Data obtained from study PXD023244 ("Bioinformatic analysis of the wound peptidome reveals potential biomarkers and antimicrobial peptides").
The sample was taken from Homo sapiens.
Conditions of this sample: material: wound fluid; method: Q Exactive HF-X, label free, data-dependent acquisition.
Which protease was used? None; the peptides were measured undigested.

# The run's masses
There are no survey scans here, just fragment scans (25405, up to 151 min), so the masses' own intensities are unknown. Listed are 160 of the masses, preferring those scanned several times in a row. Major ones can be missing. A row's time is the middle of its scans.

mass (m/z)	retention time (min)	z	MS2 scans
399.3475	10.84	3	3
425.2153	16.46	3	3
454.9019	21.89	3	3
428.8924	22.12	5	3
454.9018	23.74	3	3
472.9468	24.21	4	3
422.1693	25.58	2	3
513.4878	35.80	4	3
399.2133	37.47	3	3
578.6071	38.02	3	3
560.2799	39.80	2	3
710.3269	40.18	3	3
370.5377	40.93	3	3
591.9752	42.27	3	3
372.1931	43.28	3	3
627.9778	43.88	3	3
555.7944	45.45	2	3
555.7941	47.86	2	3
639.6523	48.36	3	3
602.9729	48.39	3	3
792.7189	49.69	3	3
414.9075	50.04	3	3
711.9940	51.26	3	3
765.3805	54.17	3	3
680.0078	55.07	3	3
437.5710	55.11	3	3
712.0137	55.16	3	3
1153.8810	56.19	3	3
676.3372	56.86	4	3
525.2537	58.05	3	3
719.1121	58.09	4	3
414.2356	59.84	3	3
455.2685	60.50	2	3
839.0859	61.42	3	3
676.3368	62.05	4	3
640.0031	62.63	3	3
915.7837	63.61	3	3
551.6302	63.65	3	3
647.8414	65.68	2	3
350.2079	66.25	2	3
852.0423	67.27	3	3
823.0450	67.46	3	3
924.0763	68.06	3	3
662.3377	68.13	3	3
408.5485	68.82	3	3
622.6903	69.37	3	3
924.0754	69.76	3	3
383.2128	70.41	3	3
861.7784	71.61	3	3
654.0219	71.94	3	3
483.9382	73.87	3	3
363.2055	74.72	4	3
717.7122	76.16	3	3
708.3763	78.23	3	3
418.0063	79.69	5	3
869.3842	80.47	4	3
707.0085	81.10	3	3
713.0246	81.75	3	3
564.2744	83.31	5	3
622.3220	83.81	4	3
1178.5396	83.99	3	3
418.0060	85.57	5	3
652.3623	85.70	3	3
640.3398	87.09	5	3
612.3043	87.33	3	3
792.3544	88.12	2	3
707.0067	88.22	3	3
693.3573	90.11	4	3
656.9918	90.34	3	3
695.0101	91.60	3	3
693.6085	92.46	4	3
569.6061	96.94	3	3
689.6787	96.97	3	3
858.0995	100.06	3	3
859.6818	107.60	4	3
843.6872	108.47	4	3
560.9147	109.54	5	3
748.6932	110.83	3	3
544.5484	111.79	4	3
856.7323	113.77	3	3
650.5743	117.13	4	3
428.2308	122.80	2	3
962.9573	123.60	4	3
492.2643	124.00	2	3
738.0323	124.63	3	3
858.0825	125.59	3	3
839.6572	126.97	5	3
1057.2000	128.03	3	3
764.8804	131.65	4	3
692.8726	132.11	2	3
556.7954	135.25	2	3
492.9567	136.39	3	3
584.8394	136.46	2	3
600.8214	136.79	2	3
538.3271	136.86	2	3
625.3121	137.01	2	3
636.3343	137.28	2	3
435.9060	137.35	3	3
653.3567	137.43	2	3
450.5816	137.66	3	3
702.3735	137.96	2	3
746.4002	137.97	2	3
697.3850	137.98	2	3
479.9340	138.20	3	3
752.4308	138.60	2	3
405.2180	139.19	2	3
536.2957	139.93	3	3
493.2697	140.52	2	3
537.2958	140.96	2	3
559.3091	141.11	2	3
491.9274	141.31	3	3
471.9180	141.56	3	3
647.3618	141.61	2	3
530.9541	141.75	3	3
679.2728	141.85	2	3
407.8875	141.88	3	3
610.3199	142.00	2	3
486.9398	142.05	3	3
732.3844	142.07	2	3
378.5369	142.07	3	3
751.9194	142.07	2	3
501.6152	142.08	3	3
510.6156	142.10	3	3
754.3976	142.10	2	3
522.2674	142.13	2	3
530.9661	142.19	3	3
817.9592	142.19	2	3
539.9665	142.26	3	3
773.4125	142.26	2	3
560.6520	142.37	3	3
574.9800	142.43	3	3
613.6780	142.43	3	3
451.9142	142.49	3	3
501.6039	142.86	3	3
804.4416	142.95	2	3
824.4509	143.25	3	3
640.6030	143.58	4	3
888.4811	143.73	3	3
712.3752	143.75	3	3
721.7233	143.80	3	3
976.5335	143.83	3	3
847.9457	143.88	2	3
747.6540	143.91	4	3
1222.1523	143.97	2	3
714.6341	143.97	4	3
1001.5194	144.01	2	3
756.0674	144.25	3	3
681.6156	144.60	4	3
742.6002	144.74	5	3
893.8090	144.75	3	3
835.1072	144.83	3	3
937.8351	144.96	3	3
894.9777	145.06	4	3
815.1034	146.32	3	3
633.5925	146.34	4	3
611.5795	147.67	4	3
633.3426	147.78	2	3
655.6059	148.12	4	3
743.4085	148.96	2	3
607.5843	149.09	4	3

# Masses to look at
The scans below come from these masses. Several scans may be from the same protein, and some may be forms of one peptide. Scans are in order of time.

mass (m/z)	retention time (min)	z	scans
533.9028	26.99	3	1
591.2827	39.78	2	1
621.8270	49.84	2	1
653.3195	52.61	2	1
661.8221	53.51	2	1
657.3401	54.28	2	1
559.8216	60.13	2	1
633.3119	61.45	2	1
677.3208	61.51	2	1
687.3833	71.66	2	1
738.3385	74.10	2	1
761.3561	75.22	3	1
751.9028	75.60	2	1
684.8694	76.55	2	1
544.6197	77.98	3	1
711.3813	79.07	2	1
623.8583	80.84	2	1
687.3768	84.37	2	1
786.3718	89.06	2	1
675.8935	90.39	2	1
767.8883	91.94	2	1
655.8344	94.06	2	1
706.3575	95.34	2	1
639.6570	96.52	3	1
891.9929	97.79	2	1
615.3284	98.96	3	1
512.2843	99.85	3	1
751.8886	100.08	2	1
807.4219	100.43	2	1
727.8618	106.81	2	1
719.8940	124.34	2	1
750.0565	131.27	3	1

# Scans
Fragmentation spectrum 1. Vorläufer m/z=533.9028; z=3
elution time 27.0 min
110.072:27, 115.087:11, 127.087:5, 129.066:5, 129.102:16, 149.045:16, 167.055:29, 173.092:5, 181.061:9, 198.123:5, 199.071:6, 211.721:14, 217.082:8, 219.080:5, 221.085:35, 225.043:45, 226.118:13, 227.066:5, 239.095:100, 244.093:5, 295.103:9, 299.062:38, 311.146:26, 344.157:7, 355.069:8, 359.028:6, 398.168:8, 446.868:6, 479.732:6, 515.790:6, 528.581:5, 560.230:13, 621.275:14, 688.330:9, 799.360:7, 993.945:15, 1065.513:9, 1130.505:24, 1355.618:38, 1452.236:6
Ions assigned: 344.157 y3 +TSH, 560.230 y5 +TD, 688.330 y6 +K, 479.732 y9++ +AAQ, 1130.505 y11 +GD, 1355.618 y13 +PQ, 799.360 y7-NH3, 621.275 y12-NH3++, 227.066 b2-H2O, 217.082 a2, 244.093 int GDA, 398.168 int DPQG, 110.072 Imm-H
Peptide call: EDPQGDAAQKTDTSH (confidence 90%)
Protein: Alpha-1-antitrypsin (SERPINA1, P01009)

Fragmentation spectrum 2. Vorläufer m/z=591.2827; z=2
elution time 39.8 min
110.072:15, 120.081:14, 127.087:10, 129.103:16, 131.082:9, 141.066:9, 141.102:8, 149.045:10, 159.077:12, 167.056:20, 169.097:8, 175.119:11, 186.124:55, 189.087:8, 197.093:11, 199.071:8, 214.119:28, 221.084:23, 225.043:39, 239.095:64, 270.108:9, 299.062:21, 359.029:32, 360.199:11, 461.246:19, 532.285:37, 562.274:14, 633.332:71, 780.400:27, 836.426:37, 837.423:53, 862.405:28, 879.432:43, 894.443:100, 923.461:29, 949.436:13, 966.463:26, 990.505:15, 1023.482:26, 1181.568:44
Ions assigned: 175.119 y1 +R, 360.199 y3 +GQ, 461.246 y4 +T, 532.285 y5 +A, 633.332 y6 +T, 780.400 y7 +F, 837.423 y8 +G, 894.443 y9 +G, 1023.482 y10 +E, 159.077 b2 +AS, 141.066 b2-H2O, 270.108 b3-H2O, 131.082 a2, 120.081 Imm-F
Peptide call: ASEGGFTATGQR (confidence 99%)
Protein: Extracellular matrix protein 1 (ECM1, Q16610)

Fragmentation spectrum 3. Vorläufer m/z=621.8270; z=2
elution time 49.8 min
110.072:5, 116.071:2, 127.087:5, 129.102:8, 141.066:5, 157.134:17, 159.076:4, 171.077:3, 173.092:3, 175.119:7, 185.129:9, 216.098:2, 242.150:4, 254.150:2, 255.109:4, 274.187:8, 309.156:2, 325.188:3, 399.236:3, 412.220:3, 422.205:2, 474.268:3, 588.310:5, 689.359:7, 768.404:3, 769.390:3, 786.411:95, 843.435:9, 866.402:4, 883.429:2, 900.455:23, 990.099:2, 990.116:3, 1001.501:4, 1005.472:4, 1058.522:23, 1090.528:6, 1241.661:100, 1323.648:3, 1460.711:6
Ions assigned: 175.119 y1 +R, 274.187 y2 +V, 474.268 y4 +AE, 588.310 y5 +N, 689.359 y6 +T, 786.411 y7 +P, 900.455 y8 +N, 1001.501 y9 +T, 1058.522 y10 +G, 185.129 b2 +AL, 242.150 b3 +G, 769.390 b8, 768.404 y7-H2O, 883.429 y8-NH3, 325.188 b4-H2O, 157.134 a2, 141.066 int GT-H2O, 159.076 int GT, 216.098 int TN
Peptide call: ALGTNPTNAEVR (confidence 99%)
Protein: Myosin light chain 1/3, skeletal muscle isoform (MYL1, P05976)

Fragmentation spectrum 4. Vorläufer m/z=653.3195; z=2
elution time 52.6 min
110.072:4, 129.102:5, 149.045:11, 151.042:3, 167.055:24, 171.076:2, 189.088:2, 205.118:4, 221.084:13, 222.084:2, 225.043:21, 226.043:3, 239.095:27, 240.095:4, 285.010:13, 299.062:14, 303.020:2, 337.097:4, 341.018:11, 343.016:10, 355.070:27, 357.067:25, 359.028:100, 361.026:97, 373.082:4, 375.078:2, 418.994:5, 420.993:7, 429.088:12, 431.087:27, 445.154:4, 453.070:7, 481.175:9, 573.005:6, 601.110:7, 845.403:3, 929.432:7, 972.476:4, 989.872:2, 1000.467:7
Ions assigned: 205.118 y2 +SV, 929.432 b9, 1000.467 b10 +A, 189.088 a2, 972.476 a10
Peptide call: SERLEEAGGATSV (confidence 90%)
Protein: Myosin-7 (MYH7, P12883) (or a close relative)

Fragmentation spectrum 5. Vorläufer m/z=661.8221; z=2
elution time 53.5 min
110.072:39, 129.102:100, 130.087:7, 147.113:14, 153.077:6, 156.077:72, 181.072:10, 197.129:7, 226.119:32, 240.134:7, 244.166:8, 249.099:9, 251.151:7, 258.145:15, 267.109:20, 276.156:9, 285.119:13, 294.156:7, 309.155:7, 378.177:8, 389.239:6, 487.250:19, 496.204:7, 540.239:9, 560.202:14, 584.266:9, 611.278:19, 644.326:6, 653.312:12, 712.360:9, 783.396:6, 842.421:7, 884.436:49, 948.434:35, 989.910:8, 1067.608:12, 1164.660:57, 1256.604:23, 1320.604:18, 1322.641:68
Ions assigned: 156.077 y1 +H, 285.119 y2 +E, 584.266 y5 +EAV, 712.360 y6 +K, 783.396 y7 +A, 540.239 b5, 611.278 b6 +A, 267.109 y2-H2O, 197.129 a2, 653.312 p-NH3++, 110.072 Imm-H
Peptide call: [-17.0265]-QLSNNAKEAVEH (confidence 90%)
Protein: Apolipoprotein A-IV (APOA4, P06727)

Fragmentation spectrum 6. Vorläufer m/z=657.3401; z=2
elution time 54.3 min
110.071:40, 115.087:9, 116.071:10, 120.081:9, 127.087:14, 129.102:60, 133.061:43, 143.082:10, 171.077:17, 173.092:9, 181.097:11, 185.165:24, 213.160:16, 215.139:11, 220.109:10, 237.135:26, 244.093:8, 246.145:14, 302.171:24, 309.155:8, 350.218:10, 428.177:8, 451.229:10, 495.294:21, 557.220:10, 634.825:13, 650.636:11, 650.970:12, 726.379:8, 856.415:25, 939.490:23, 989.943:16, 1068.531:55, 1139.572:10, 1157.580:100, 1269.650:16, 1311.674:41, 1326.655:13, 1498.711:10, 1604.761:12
Ions assigned: 133.061 y1 +N, 246.145 y2 +L, 939.490 b9, 1068.531 b10 +E, 495.294 b5-NH3
Peptide call: KVLGNPSNEELN (confidence 90%)
Protein: Myosin light chain 1/3, skeletal muscle isoform (MYL1, P05976)

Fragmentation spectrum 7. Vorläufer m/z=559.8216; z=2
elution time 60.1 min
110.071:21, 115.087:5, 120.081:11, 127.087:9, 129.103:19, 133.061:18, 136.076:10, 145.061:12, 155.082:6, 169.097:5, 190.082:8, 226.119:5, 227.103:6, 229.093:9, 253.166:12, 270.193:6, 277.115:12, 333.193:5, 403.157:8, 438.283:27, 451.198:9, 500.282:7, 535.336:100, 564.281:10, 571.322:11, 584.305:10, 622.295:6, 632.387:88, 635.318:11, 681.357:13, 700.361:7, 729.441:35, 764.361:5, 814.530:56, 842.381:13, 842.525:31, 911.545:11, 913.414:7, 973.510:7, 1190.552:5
Ions assigned: 133.061 y2 +GG, 190.082 y3 +G, 277.115 y4 +S, 584.305 y7 +PPI, 681.357 y8 +P, 270.193 b2 +LR, 438.283 b4 +PA, 535.336 b5 +P, 632.387 b6 +P, 729.441 b7 +P, 842.525 b8 +I, 253.166 b2-NH3, 911.545 b9-H2O, 814.530 a8, 145.061 int SG, 169.097 int PA
Peptide call: LRPAPPPISGGG (confidence 99%)
Protein: Fibrinogen beta chain (FGB, P02675)

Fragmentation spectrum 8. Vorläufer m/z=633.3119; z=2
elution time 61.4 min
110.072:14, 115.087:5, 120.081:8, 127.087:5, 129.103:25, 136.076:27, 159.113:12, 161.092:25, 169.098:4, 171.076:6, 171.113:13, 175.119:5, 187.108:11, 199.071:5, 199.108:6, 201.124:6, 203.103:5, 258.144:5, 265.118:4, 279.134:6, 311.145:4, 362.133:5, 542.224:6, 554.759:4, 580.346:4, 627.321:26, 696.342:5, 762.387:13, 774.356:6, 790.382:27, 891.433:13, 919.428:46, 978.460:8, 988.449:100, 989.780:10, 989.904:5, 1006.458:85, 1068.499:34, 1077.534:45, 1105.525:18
Ions assigned: 161.092 y2 +AA, 627.321 b5, 790.382 b6 +Y, 919.428 b7 +E, 1006.458 b8 +S, 1105.525 b9 +V, 988.449 b8-H2O, 187.108 a2, 762.387 a6, 891.433 a7, 978.460 a8, 1077.534 a9, 171.113 int VA, 258.144 int SVA, 136.076 Imm-Y
Peptide call: DVRQQYESVAA (confidence 99%)
Protein: Vimentin (VIM, P08670)

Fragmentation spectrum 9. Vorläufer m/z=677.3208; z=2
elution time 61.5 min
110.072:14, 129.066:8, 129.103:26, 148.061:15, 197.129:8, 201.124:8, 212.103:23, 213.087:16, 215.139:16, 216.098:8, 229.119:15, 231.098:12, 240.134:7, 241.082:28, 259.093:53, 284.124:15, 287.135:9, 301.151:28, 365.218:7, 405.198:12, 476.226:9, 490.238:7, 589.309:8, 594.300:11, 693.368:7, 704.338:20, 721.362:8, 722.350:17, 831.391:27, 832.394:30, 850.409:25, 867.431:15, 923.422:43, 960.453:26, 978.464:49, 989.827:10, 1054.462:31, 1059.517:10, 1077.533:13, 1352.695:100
Ions assigned: 148.061 y1 +E, 722.350 b7, 850.409 b8 +Q, 978.464 b9 +Q, 1077.533 b10 +V, 259.093 y2-H2O, 476.226 b5-H2O, 589.309 b6-H2O, 704.338 b7-H2O, 832.394 b8-H2O, 960.453 b9-H2O, 1059.517 b10-H2O, 215.139 a2, 201.124 int LD-CO, 229.119 int LD, 110.072 Imm-H
Peptide call: ELGGHLDQQVEE (confidence 99%)
Protein: Apolipoprotein A-IV (APOA4, P06727)

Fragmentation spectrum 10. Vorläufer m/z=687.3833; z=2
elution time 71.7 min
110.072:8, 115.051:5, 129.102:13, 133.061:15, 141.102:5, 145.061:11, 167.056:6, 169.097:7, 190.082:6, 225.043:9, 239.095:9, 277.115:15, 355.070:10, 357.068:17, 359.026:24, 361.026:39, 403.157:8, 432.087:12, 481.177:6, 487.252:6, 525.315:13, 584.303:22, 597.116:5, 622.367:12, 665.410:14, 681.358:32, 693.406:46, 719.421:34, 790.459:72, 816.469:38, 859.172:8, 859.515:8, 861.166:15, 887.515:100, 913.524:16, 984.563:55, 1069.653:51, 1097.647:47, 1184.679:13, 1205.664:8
Relative to scan 7, this peptide measures about 255.12 Da heavier. Shared peaks include that scan's y2, y3, y4, y7 and y8. Moved by the same mass: scan 7's b2 to 525.315 (b5 here), b4 to 693.406 (b7 here), b5 to 790.459 (b8 here), b6 to 887.515 (b9 here), b7 to 984.563 (b10 here).
Ions assigned: 133.061 y2 +GG, 190.082 y3 +G, 277.115 y4 +S, 487.252 y6 +PI, 584.303 y7 +P, 681.358 y8 +P, 1205.664 y13, 169.097 b2 +AP, 525.315 b5 +SLR, 622.367 b6 +P, 693.406 b7 +A, 790.459 b8 +P, 887.515 b9 +P, 984.563 b10 +P, 1097.647 b11 +I, 1184.679 b12 +S, 115.051 y2-H2O, 141.102 a2, 665.410 a7, 859.515 a9, 1069.653 a11, 145.061 int SG
Peptide call: APSLRPAPPPISGGG (confidence 99%)
Protein: Fibrinogen beta chain (FGB, P02675)

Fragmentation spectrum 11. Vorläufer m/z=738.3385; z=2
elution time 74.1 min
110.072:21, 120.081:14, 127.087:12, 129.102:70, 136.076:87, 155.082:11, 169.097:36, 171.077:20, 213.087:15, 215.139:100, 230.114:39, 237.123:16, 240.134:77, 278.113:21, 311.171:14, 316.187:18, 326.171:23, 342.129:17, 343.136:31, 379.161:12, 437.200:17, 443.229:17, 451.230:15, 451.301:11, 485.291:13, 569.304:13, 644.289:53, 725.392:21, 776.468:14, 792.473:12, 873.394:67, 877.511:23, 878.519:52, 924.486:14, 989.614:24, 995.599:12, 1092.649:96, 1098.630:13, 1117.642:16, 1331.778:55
Ions assigned: 230.114 y2 +PN, 873.394 y8, 437.200 y8++, 326.171 b3 +[-17.0265]-QLT, 213.087 y2-NH3, 644.289 y6-NH3, 342.129 int PDE, 379.161 int TYN, 136.076 Imm-Y
Peptide call: [-17.0265]-QLTYNPDESSKPN (confidence 90%)
Protein: Fibrinogen gamma chain (FGG, P02679)

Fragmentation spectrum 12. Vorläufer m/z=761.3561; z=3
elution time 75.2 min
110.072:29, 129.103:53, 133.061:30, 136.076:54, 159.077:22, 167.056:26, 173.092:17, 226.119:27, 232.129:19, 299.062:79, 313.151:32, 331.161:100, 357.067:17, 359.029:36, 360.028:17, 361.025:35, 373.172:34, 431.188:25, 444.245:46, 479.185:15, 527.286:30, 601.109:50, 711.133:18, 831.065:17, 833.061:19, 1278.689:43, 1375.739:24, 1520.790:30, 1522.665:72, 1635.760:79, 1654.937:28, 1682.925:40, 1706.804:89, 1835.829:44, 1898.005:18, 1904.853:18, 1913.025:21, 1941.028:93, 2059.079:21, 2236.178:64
Ions assigned: 133.061 y1 +N, 232.129 y2 +V, 1522.665 b13, 1635.760 b14 +I, 1706.804 b15 +A, 1835.829 b16 +E, 1904.853 b17-H2O, 110.072 Imm-H
Peptide call: VQHELDEAEERADIAESQVN (confidence 90%)
Protein: Myosin-7 (MYH7, P12883) (or a close relative)

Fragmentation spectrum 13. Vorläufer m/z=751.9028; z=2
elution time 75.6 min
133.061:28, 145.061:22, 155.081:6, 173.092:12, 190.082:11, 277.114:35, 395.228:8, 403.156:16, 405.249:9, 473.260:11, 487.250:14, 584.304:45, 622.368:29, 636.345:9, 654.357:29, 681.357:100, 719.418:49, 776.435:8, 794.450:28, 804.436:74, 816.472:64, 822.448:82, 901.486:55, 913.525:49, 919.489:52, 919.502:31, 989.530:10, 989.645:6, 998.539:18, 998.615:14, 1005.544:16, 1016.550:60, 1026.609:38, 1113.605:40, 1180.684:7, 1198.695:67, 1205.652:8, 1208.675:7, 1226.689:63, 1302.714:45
Compared with scan 10, the neutral mass is about 129.04 Da heavier. The peaks in common include that scan's y2, y3, y4, y6, y7 and y8. Moved by the same mass: scan 10's b5 to 654.357 (b6 here), b7 to 822.448 (b8 here), b8 to 919.502 (b9 here), b9 to 1016.550 (b10 here), b10 to 1113.605 (b11 here).
Ions assigned: 133.061 y2 +GG, 190.082 y3 +G, 277.114 y4 +S, 487.250 y6 +PI, 584.304 y7 +P, 681.357 y8 +P, 1005.544 y11 +RPA, 1302.714 y14 +PSL, 654.357 b6, 822.448 b8 +PA, 919.502 b9 +P, 1016.550 b10 +P, 1113.605 b11 +P, 1226.689 b12 +I, 636.345 b6-H2O, 804.436 b8-H2O, 901.486 b9-H2O, 998.539 b10-H2O, 1208.675 b12-H2O, 173.092 a2, 794.450 a8, 1198.695 a12, 145.061 int SG, 395.228 int PPIS, 405.249 int PPPI, 622.368 int PSLRPA
Peptide call: EAPSLRPAPPPISGGG (confidence 99%)
Protein: Fibrinogen beta chain (FGB, P02675)

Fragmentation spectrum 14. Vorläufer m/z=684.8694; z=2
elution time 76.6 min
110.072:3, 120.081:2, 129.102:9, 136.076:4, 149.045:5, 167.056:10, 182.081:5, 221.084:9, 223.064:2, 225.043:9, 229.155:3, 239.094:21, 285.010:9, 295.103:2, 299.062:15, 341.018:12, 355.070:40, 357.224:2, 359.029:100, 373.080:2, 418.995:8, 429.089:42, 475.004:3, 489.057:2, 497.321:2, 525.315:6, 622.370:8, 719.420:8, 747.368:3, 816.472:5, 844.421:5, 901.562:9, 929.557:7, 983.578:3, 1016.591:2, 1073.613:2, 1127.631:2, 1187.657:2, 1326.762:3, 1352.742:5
Ions assigned: 182.081 y1 +Y, 747.368 y8, 844.421 y9 +P, 357.224 b3 +SLR, 525.315 b5 +PA, 622.370 b6 +P, 719.420 b7 +P, 816.472 b8 +P, 929.557 b9 +I, 1016.591 b10 +S, 1073.613 b11 +G, 1187.657 b13 +GG, 497.321 a5, 901.562 a9, 136.076 Imm-Y
Peptide call: SLRPAPPPISGGGY (confidence 99%)
Protein: Fibrinogen beta chain (FGB, P02675)

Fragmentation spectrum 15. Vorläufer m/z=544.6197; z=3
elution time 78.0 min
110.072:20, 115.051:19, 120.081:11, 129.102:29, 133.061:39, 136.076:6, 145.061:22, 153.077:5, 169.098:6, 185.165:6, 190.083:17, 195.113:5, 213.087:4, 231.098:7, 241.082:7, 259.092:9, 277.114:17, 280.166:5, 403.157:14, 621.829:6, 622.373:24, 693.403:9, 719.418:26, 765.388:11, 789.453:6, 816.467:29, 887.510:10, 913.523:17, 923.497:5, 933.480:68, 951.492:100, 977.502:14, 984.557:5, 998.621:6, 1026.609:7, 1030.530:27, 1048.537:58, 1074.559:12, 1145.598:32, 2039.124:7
Against scan 13, the neutral mass is about 129.05 Da heavier. Shared peaks include scan 13's y2, y3 and y4. Shifted by that mass: scan 13's b8 to 951.492 (b9 here), b9 to 1048.537 (b10 here), b10 to 1145.598 (b11 here).
Ions assigned: 133.061 y2 +GG, 190.083 y3 +G, 277.114 y4 +S, 259.092 b2 +EE, 951.492 b9, 1048.537 b10 +P, 1145.598 b11 +P, 621.829 b12++ +P, 115.051 y2-H2O, 241.082 b2-H2O, 765.388 b7-H2O, 933.480 b9-H2O, 1030.530 b10-H2O, 231.098 a2, 923.497 a9, 145.061 int SG, 169.098 int AP, 195.113 int PP
Peptide call: EEAPSLRPAPPPISGGG (confidence 99%)
Protein: Fibrinogen beta chain (FGB, P02675)

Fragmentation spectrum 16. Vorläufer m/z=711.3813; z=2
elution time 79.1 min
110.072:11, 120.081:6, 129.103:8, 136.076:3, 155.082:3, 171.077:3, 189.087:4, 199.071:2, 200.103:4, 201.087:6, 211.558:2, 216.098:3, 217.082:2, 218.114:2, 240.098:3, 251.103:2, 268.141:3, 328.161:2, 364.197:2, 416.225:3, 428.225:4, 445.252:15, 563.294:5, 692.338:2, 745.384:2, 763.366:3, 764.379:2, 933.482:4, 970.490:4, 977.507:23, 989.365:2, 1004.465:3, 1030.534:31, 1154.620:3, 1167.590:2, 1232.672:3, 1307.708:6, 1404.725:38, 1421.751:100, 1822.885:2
Ions assigned: 445.252 y4, 970.490 y9, 1154.620 y11 +LA, 268.141 b2 +[-17.0265]-QR, 977.507 b9, 1232.672 b11 +VR, 428.225 y4-NH3, 364.197 b3-NH3, 1421.751 p
Peptide call: [-17.0265]-QRLAPLAEDVRGN (confidence 90%)
Protein: Apolipoprotein A-IV (APOA4, P06727)

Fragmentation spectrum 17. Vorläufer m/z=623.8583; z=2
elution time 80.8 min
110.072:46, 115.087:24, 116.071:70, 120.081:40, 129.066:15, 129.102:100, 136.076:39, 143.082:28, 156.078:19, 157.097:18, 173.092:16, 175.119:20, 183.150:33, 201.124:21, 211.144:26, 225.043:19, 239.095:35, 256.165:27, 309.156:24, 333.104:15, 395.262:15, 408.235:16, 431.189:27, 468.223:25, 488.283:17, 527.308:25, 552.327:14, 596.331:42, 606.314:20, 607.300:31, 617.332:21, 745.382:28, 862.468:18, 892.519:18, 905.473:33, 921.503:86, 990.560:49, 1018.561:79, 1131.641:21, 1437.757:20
Ions assigned: 116.071 y1 +P, 211.144 b2 +LP, 921.503 b9, 1018.561 b10 +P, 1131.641 b11 +L, 183.150 a2, 990.560 a10
Peptide call: LPAEKEVGPPLP (confidence 40%) or something else (confidence 60%)
Protein: Extracellular matrix protein 1 (ECM1, Q16610), if the peptide is right

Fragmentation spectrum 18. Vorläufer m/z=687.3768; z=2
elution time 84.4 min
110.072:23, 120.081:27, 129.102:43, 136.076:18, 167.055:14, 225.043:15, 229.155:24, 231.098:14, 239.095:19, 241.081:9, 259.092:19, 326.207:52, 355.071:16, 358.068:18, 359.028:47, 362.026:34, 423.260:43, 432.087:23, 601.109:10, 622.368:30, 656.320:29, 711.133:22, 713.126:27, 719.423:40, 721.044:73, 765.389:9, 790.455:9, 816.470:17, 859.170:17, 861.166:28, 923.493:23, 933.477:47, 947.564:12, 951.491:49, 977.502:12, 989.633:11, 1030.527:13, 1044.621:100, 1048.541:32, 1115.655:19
Against scan 15, the neutral mass is about 258.10 Da lighter. Shared peaks include scan 15's b2, b9 and b10.
Ions assigned: 229.155 y2 +PI, 326.207 y3 +P, 423.260 y4 +P, 947.564 y9, 1044.621 y10 +P, 1115.655 y11 +A, 259.092 b2 +EE, 951.491 b9, 1048.541 b10 +P, 241.081 b2-H2O, 765.389 b7-H2O, 933.477 b9-H2O, 1030.527 b10-H2O, 231.098 a2, 923.493 a9, 622.368 int PSLRPA
Peptide call: EEAPSLRPAPPPI (confidence 99%)
Protein: Fibrinogen beta chain (FGB, P02675)

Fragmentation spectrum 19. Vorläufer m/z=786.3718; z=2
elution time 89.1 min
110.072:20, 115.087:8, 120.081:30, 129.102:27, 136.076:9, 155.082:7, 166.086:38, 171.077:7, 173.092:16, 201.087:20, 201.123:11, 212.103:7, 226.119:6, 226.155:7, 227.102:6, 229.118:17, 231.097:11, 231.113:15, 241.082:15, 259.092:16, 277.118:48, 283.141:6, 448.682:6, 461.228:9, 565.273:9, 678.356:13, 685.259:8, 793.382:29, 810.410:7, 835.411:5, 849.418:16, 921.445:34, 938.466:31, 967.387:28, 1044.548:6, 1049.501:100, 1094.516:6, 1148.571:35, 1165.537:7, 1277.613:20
Ions assigned: 166.086 y1 +F, 201.087 b2 +AE, 565.273 b6, 678.356 b7 +L, 793.382 b8 +D, 921.445 b9 +Q, 461.228 b9++, 1049.501 b10 +Q, 1148.571 b11 +V, 1277.613 b12 +E, 277.118 y2-H2O, 173.092 a2, 201.123 int LD-CO, 229.118 int LD, 231.097 int EE-CO, 241.082 int EE-H2O, 259.092 int EE, 110.072 Imm-H, 120.081 Imm-F
Peptide call: AELGGHLDQQVEEF (confidence 99%)
Protein: Apolipoprotein A-IV (APOA4, P06727)

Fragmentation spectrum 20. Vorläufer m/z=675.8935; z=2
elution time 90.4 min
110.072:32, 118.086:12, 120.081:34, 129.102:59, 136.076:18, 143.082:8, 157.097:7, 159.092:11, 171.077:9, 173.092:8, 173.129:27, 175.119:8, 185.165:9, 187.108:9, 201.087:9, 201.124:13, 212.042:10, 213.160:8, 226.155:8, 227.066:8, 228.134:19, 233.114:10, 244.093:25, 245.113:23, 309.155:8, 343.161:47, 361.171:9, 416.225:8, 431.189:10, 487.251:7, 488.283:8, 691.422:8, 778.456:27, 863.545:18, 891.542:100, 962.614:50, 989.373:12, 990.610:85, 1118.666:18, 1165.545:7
Ions assigned: 118.086 y1 +V, 233.114 y2 +D, 361.171 y3 +Q, 201.124 b2 +TV, 778.456 b8, 891.542 b9 +L, 990.610 b10 +V, 1118.666 b11 +Q, 343.161 y3-H2O, 173.129 a2, 863.545 a9, 962.614 a10, 129.102 int VG-CO, 157.097 int VG, 185.165 int LV-CO, 213.160 int LV, 228.134 int VQ, 244.093 int QD
Peptide call: TVGPRGPLLVQDV (confidence 99%)
Protein: Catalase (CAT, P04040)

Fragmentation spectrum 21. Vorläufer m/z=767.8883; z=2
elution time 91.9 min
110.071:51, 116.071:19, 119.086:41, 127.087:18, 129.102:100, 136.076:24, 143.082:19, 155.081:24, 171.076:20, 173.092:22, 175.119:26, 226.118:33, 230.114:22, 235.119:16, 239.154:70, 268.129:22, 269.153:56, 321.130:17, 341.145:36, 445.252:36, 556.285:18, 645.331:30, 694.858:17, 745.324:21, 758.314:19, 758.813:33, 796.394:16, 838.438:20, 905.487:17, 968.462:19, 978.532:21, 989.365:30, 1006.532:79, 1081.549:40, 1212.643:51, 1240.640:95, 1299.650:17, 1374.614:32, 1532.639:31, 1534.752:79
Ions assigned: 968.462 y8, 1081.549 y9 +I, 341.145 b4, 838.438 b8, 1006.532 b10 +PA, 1240.640 b12 +PH, 155.081 a2, 978.532 a10, 1212.643 a12, 230.114 int ASA, 110.071 Imm-H
Peptide call: [-17.0265]-QASALIDRPAPHFE (confidence 90%)
Protein: Protein 4.1 (EPB41, P11171)

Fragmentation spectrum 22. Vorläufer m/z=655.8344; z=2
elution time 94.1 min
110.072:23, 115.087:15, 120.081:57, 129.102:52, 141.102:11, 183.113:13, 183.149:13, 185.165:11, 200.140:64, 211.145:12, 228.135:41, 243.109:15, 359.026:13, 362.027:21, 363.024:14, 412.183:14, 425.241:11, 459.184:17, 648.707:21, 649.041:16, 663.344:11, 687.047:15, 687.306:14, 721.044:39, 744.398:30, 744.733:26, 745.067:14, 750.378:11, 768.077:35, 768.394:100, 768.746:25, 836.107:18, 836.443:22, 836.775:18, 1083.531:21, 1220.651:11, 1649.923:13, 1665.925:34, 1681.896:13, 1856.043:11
Ions assigned: 243.109 y2 +HS, 459.184 y4 +DT, 768.394 y7 +PLV, 1083.531 y10 +DSL, 228.135 b2 +NL, 750.378 y7-H2O, 412.183 b4-H2O, 200.140 a2, 425.241 int PLVD, 663.344 int PLVDTH, 110.072 Imm-H
Peptide call: NLDSLPLVDTHS (confidence 90%)
Protein: Vimentin (VIM, P08670)

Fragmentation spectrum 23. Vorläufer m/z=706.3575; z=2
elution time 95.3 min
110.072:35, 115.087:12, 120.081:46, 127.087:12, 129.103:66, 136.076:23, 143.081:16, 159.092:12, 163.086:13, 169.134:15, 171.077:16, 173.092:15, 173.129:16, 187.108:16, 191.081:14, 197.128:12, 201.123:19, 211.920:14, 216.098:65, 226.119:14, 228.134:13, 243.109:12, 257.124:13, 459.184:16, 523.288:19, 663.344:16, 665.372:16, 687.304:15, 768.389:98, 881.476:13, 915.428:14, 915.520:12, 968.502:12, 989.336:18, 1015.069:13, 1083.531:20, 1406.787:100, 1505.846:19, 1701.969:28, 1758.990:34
Against scan 22, this peptide measures about 101.05 Da heavier. Recurring here: that scan's y2, y4, y7 and y10.
Ions assigned: 243.109 y2 +HS, 459.184 y4 +DT, 768.389 y7 +PLV, 881.476 y8 +L, 968.502 y9 +S, 1083.531 y10 +D, 216.098 b2 +TN, 663.344 int PLVDTH, 110.072 Imm-H
Peptide call: TNLDSLPLVDTHS (confidence 99%)
Protein: Vimentin (VIM, P08670)

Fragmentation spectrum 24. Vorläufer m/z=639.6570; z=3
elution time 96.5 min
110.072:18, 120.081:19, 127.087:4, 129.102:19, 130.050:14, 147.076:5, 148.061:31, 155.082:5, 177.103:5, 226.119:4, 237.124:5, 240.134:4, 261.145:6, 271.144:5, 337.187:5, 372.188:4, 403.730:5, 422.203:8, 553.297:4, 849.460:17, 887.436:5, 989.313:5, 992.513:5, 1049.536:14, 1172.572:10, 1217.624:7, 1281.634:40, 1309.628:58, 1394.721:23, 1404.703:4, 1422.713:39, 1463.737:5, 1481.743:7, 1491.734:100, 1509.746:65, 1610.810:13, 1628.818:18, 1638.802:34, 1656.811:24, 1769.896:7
Ions assigned: 148.061 y1 +E, 261.145 y2 +L, 240.134 b2 +[-17.0265]-QK, 887.436 b9, 1172.572 b12 +VEG, 1309.628 b13 +H, 1422.713 b14 +L, 1509.746 b15 +S, 1656.811 b16 +F, 1769.896 b17 +L, 130.050 y1-H2O, 1404.703 b14-H2O, 1491.734 b15-H2O, 1638.802 b16-H2O, 1281.634 a13, 1394.721 a14, 1481.743 a15, 1628.818 a16, 127.087 int GP-CO, 155.082 int GP, 110.072 Imm-H, 120.081 Imm-F
Peptide call: [-17.0265]-QKLGPHAGDVEGHLSFLE (confidence 90%)
Protein: Apolipoprotein A-IV (APOA4, P06727)

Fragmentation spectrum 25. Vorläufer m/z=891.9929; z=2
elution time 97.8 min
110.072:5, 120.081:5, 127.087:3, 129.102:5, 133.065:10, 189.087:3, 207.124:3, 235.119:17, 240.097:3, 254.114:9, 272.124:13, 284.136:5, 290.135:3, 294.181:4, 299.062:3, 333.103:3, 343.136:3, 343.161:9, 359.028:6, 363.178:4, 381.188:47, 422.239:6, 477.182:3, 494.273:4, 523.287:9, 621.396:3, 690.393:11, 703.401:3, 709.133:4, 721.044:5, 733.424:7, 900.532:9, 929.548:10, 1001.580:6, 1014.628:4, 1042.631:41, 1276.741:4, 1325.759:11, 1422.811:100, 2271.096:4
Ions assigned: 284.136 y2 +HQ, 381.188 y3 +P, 494.273 y4 +I, 690.393 y6 +PV, 900.532 y8 +PL, 1001.580 y9 +T, 1325.759 y12 +PVQ, 1422.811 y13 +P, 189.087 b2 +ST, 290.135 b3 +T, 363.178 y3-H2O, 703.401 y13-NH3++, 272.124 b3-H2O, 343.161 b4-H2O, 207.124 int PH-CO, 235.119 int PH, 294.181 int PPV, 422.239 int PPVQ, 523.287 int PPVQT, 110.072 Imm-H
Peptide call: STTAPPVQTPLPVIPHQ (confidence 99%)
Protein: LIM domain-binding protein 3 (LDB3, O75112)

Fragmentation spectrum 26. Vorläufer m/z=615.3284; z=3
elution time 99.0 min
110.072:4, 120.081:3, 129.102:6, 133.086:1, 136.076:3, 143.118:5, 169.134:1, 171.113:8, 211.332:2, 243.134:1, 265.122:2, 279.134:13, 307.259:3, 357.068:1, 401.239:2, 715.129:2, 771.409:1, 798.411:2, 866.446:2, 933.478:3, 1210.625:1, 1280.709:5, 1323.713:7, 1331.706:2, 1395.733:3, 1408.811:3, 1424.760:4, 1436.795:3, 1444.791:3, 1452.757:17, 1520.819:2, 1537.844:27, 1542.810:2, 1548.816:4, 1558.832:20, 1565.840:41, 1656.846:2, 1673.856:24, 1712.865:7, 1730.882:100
Ions assigned: 279.134 y2 +PY, 933.478 y7, 1331.706 y10 +REL, 1444.791 y11 +L, 1558.832 y12 +N, 1673.856 y13 +D, 1730.882 y14 +G, 171.113 b2 +IG, 798.411 b7, 1323.713 b11, 1436.795 b12 +L, 1565.840 b13 +E, 771.409 y12-NH3++, 1656.846 y13-NH3, 1712.865 y14-H2O, 1548.816 b13-NH3, 143.118 a2, 1408.811 a12, 1537.844 a13, 243.134 int EL, 136.076 Imm-Y
Peptide call: IGDNLRELQQRLEPY (confidence 99%)
Protein: Apolipoprotein A-IV (APOA4, P06727)

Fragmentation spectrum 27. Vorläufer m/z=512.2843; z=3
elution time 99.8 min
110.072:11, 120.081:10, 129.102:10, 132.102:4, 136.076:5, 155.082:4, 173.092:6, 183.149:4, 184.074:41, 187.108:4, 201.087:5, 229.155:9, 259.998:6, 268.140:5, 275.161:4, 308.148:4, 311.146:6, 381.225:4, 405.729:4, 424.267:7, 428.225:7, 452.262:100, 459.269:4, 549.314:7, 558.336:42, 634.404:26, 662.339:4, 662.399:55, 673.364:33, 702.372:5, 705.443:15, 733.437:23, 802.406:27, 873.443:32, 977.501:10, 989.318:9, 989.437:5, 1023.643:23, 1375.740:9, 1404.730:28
Relative to scan 16, this peptide measures about 113.08 Da heavier. Recurring here: scan 16's b2 and b9. Moved by the same mass: scan 16's y4 to 558.336 (y5 here).
Ions assigned: 132.102 y1 +L, 459.269 y4 +RGN, 558.336 y5 +V, 673.364 y6 +D, 802.406 y7 +E, 873.443 y8 +A, 268.140 b2 +[-17.0265]-QR, 381.225 b3 +L, 452.262 b4 +A, 549.314 b5 +P, 275.161 b5++, 662.399 b6 +L, 733.437 b7 +A, 977.501 b9 +ED, 702.372 b13++, 424.267 a4, 634.404 a6, 705.443 a7, 173.092 int AE-CO, 201.087 int AE, 428.225 int DVRG
Peptide call: [-17.0265]-QRLAPLAEDVRGNL (confidence 99%)
Protein: Apolipoprotein A-IV (APOA4, P06727)

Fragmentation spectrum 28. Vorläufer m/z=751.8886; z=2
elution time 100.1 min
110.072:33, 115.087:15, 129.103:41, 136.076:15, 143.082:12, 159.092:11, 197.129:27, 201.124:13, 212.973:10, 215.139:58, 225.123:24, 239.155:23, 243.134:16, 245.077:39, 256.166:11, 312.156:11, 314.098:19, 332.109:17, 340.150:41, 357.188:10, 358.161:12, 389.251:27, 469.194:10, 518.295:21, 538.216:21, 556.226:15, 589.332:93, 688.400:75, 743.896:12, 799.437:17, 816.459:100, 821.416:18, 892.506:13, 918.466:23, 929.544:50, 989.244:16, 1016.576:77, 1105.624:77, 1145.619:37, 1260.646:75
Ions assigned: 389.251 y3 +RLT, 518.295 y4 +E, 589.332 y5 +A, 688.400 y6 +V, 816.459 y7 +Q, 929.544 y8 +L, 1016.576 y9 +S, 1145.619 y10 +E, 1260.646 y11 +D, 243.134 b2 +EL, 358.161 b3 +D, 799.437 y7-NH3, 225.123 b2-H2O, 340.150 b3-H2O, 469.194 b4-H2O, 556.226 b5-H2O, 215.139 a2, 201.124 int SL, 245.077 int DE, 314.098 int DES-H2O, 332.109 int DES, 357.188 int AER
Peptide call: ELDESLQVAERLT (confidence 99%)
Protein: Clusterin (CLU, P10909)

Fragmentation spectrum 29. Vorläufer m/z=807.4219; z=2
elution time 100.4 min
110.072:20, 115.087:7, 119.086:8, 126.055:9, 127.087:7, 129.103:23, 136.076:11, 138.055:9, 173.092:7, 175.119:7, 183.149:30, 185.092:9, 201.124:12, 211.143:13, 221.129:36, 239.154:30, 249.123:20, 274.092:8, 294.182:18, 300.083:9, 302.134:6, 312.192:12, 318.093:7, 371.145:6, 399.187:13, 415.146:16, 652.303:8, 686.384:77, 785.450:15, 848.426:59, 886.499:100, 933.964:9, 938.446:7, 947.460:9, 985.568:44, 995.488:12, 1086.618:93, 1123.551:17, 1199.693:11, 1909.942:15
Ions assigned: 175.119 y1 +R, 686.384 y6, 785.450 y7 +V, 886.499 y8 +T, 985.568 y9 +V, 1086.618 y10 +T, 1199.693 y11 +I, 318.093 b3 +DSD, 415.146 b4 +P, 300.083 b3-H2O, 183.149 int PI-CO, 201.124 int TV, 211.143 int PI, 294.182 int PIT-H2O, 312.192 int PIT
Peptide call: DSDPITVTVPVEVSR (confidence 99%)
Protein: Clusterin (CLU, P10909)

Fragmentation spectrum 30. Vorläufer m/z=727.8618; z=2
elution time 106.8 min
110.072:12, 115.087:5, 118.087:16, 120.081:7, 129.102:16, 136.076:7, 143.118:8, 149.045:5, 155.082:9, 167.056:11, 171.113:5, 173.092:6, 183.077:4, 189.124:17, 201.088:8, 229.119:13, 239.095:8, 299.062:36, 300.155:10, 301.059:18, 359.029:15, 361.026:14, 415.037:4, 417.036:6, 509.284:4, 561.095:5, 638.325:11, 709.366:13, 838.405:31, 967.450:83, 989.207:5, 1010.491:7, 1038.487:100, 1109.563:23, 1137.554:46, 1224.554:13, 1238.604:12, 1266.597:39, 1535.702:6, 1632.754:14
Ions assigned: 118.087 y1 +V, 189.124 y2 +A, 509.284 b4, 638.325 b5 +E, 709.366 b6 +A, 838.405 b7 +E, 967.450 b8 +E, 1038.487 b9 +A, 1137.554 b10 +V, 1266.597 b11 +E, 171.113 y2-H2O, 300.155 y3-H2O, 1010.491 a9, 1109.563 a10, 1238.604 a11, 173.092 int EA-CO, 183.077 int EA-H2O, 201.088 int EA, 229.119 int VE
Peptide call: [-17.0265]-QRLQEAEEAVEAV (confidence 99%)
Protein: Myosin-7 (MYH7, P12883)

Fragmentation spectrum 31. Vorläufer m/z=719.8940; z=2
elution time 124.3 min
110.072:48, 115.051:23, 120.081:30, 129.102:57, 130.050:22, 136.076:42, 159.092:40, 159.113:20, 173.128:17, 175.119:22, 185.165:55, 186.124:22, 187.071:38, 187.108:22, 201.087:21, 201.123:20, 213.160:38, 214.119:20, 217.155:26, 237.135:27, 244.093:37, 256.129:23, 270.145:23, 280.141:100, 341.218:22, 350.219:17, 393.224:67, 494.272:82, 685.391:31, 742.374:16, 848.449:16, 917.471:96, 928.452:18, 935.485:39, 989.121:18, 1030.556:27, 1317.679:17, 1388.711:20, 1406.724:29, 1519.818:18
Ions assigned: 217.155 y2 +VV, 213.160 b2 +VL, 341.218 b3 +Q, 685.391 b7, 848.449 b8 +Y, 935.485 b9 +S, 917.471 b9-H2O, 1030.556 b10-H2O, 185.165 a2, 136.076 Imm-Y
Peptide call: VLQSSGLYSLSSVV (confidence 90%)
Protein: Immunoglobulin gamma-1 heavy chain (P0DOX5) (or a close relative)

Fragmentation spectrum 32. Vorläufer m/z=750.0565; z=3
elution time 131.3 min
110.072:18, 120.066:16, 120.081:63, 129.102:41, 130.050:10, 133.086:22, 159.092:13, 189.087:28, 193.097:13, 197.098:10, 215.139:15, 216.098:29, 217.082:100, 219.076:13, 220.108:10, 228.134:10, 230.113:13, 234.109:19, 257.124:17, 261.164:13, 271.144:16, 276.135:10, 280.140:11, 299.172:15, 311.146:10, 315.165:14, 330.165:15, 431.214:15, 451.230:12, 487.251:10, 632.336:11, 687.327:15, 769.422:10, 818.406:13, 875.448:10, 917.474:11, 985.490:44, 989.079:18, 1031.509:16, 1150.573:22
Ions assigned: 120.066 y1 +T, 234.109 y2 +N, 875.448 y8, 1150.573 y10 +FQ, 217.082 b2 +SE, 330.165 b3 +L, 431.214 b4 +T, 687.327 b6 +QQ, 985.490 b9 +LNA, 216.098 y2-H2O, 315.165 y3-H2O, 189.087 a2, 215.139 int LT, 228.134 int LN, 230.113 int TQ, 257.124 int QQ, 276.135 int FQ, 299.172 int LNA, 120.081 Imm-F
Peptide call: SELTQQLNALFQDKLGEVNT (confidence 99%)
Protein: Apolipoprotein A-IV (APOA4, P06727)

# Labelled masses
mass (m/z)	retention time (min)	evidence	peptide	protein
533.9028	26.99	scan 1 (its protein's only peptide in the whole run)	EDPQGDAAQKTDTSH	SERPINA1 (rests on one peptide)
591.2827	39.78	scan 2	ASEGGFTATGQR	ECM1
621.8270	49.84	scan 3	ALGTNPTNAEVR	MYL1
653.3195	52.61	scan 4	SERLEEAGGATSV	MYH7 (or a close relative)
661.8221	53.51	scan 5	[-17.0265]-QLSNNAKEAVEH	APOA4
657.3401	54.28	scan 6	KVLGNPSNEELN	MYL1
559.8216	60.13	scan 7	LRPAPPPISGGG	FGB
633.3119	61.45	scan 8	DVRQQYESVAA	VIM
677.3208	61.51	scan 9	ELGGHLDQQVEE	APOA4
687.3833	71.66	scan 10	APSLRPAPPPISGGG	FGB
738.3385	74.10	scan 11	[-17.0265]-QLTYNPDESSKPN	FGG
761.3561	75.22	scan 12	VQHELDEAEERADIAESQVN	MYH7 (or a close relative)
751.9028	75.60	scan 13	EAPSLRPAPPPISGGG	FGB
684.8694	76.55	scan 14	SLRPAPPPISGGGY	FGB
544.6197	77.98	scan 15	EEAPSLRPAPPPISGGG	FGB
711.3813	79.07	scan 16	[-17.0265]-QRLAPLAEDVRGN	APOA4
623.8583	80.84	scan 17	LPAEKEVGPPLP (only a guess)	ECM1, if the peptide is right
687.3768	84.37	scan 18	EEAPSLRPAPPPI	FGB
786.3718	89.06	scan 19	AELGGHLDQQVEEF	APOA4
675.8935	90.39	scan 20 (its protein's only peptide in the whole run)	TVGPRGPLLVQDV	CAT (rests on one peptide)
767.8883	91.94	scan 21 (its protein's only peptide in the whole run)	[-17.0265]-QASALIDRPAPHFE	EPB41 (rests on one peptide)
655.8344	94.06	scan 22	NLDSLPLVDTHS	VIM
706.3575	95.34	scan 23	TNLDSLPLVDTHS	VIM
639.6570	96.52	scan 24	[-17.0265]-QKLGPHAGDVEGHLSFLE	APOA4
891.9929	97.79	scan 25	STTAPPVQTPLPVIPHQ	LDB3
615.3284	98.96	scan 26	IGDNLRELQQRLEPY	APOA4
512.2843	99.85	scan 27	[-17.0265]-QRLAPLAEDVRGNL	APOA4
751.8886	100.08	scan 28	ELDESLQVAERLT	CLU
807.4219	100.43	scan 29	DSDPITVTVPVEVSR	CLU
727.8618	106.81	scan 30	[-17.0265]-QRLQEAEEAVEAV	MYH7
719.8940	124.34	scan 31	VLQSSGLYSLSSVV	Immunoglobulin gamma-1 heavy chain (P0DOX5) (or a close relative)
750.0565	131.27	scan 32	SELTQQLNALFQDKLGEVNT	APOA4

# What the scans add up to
- Scans 3 and 6: 2 peptides of Myosin light chain 1/3, skeletal muscle isoform (MYL1, P05976). These scans cover residues 81-104 of its 194 residues.
- Scans 4, 12 and 30: 3 peptides of Myosin-7 (MYH7, P12883). These scans cover residues 1147-1159, 1395-1407 and 1899-1918 of its 1935 residues. 2 of the peptides could also come from a close relative.
- Scans 5, 9, 16, 19, 24, 26, 27 and 32: 8 peptides of Apolipoprotein A-IV (APOA4, P06727). These scans cover residues 37-48, 52-71, 124-138, 265-278, 290-303 and 327-344 of its 396 residues.
- Scans 7, 10, 13, 14, 15 and 18: 6 peptides of Fibrinogen beta chain (FGB, P02675). These scans cover residues 54-71 of its 491 residues.
- Scans 8, 22 and 23: 3 peptides of Vimentin (VIM, P08670). These scans cover residues 271-281 and 426-438 of its 466 residues.
- Scans 28 and 29: 2 peptides of Clusterin (CLU, P10909). These scans cover residues 326-338 and 411-425 of its 449 residues.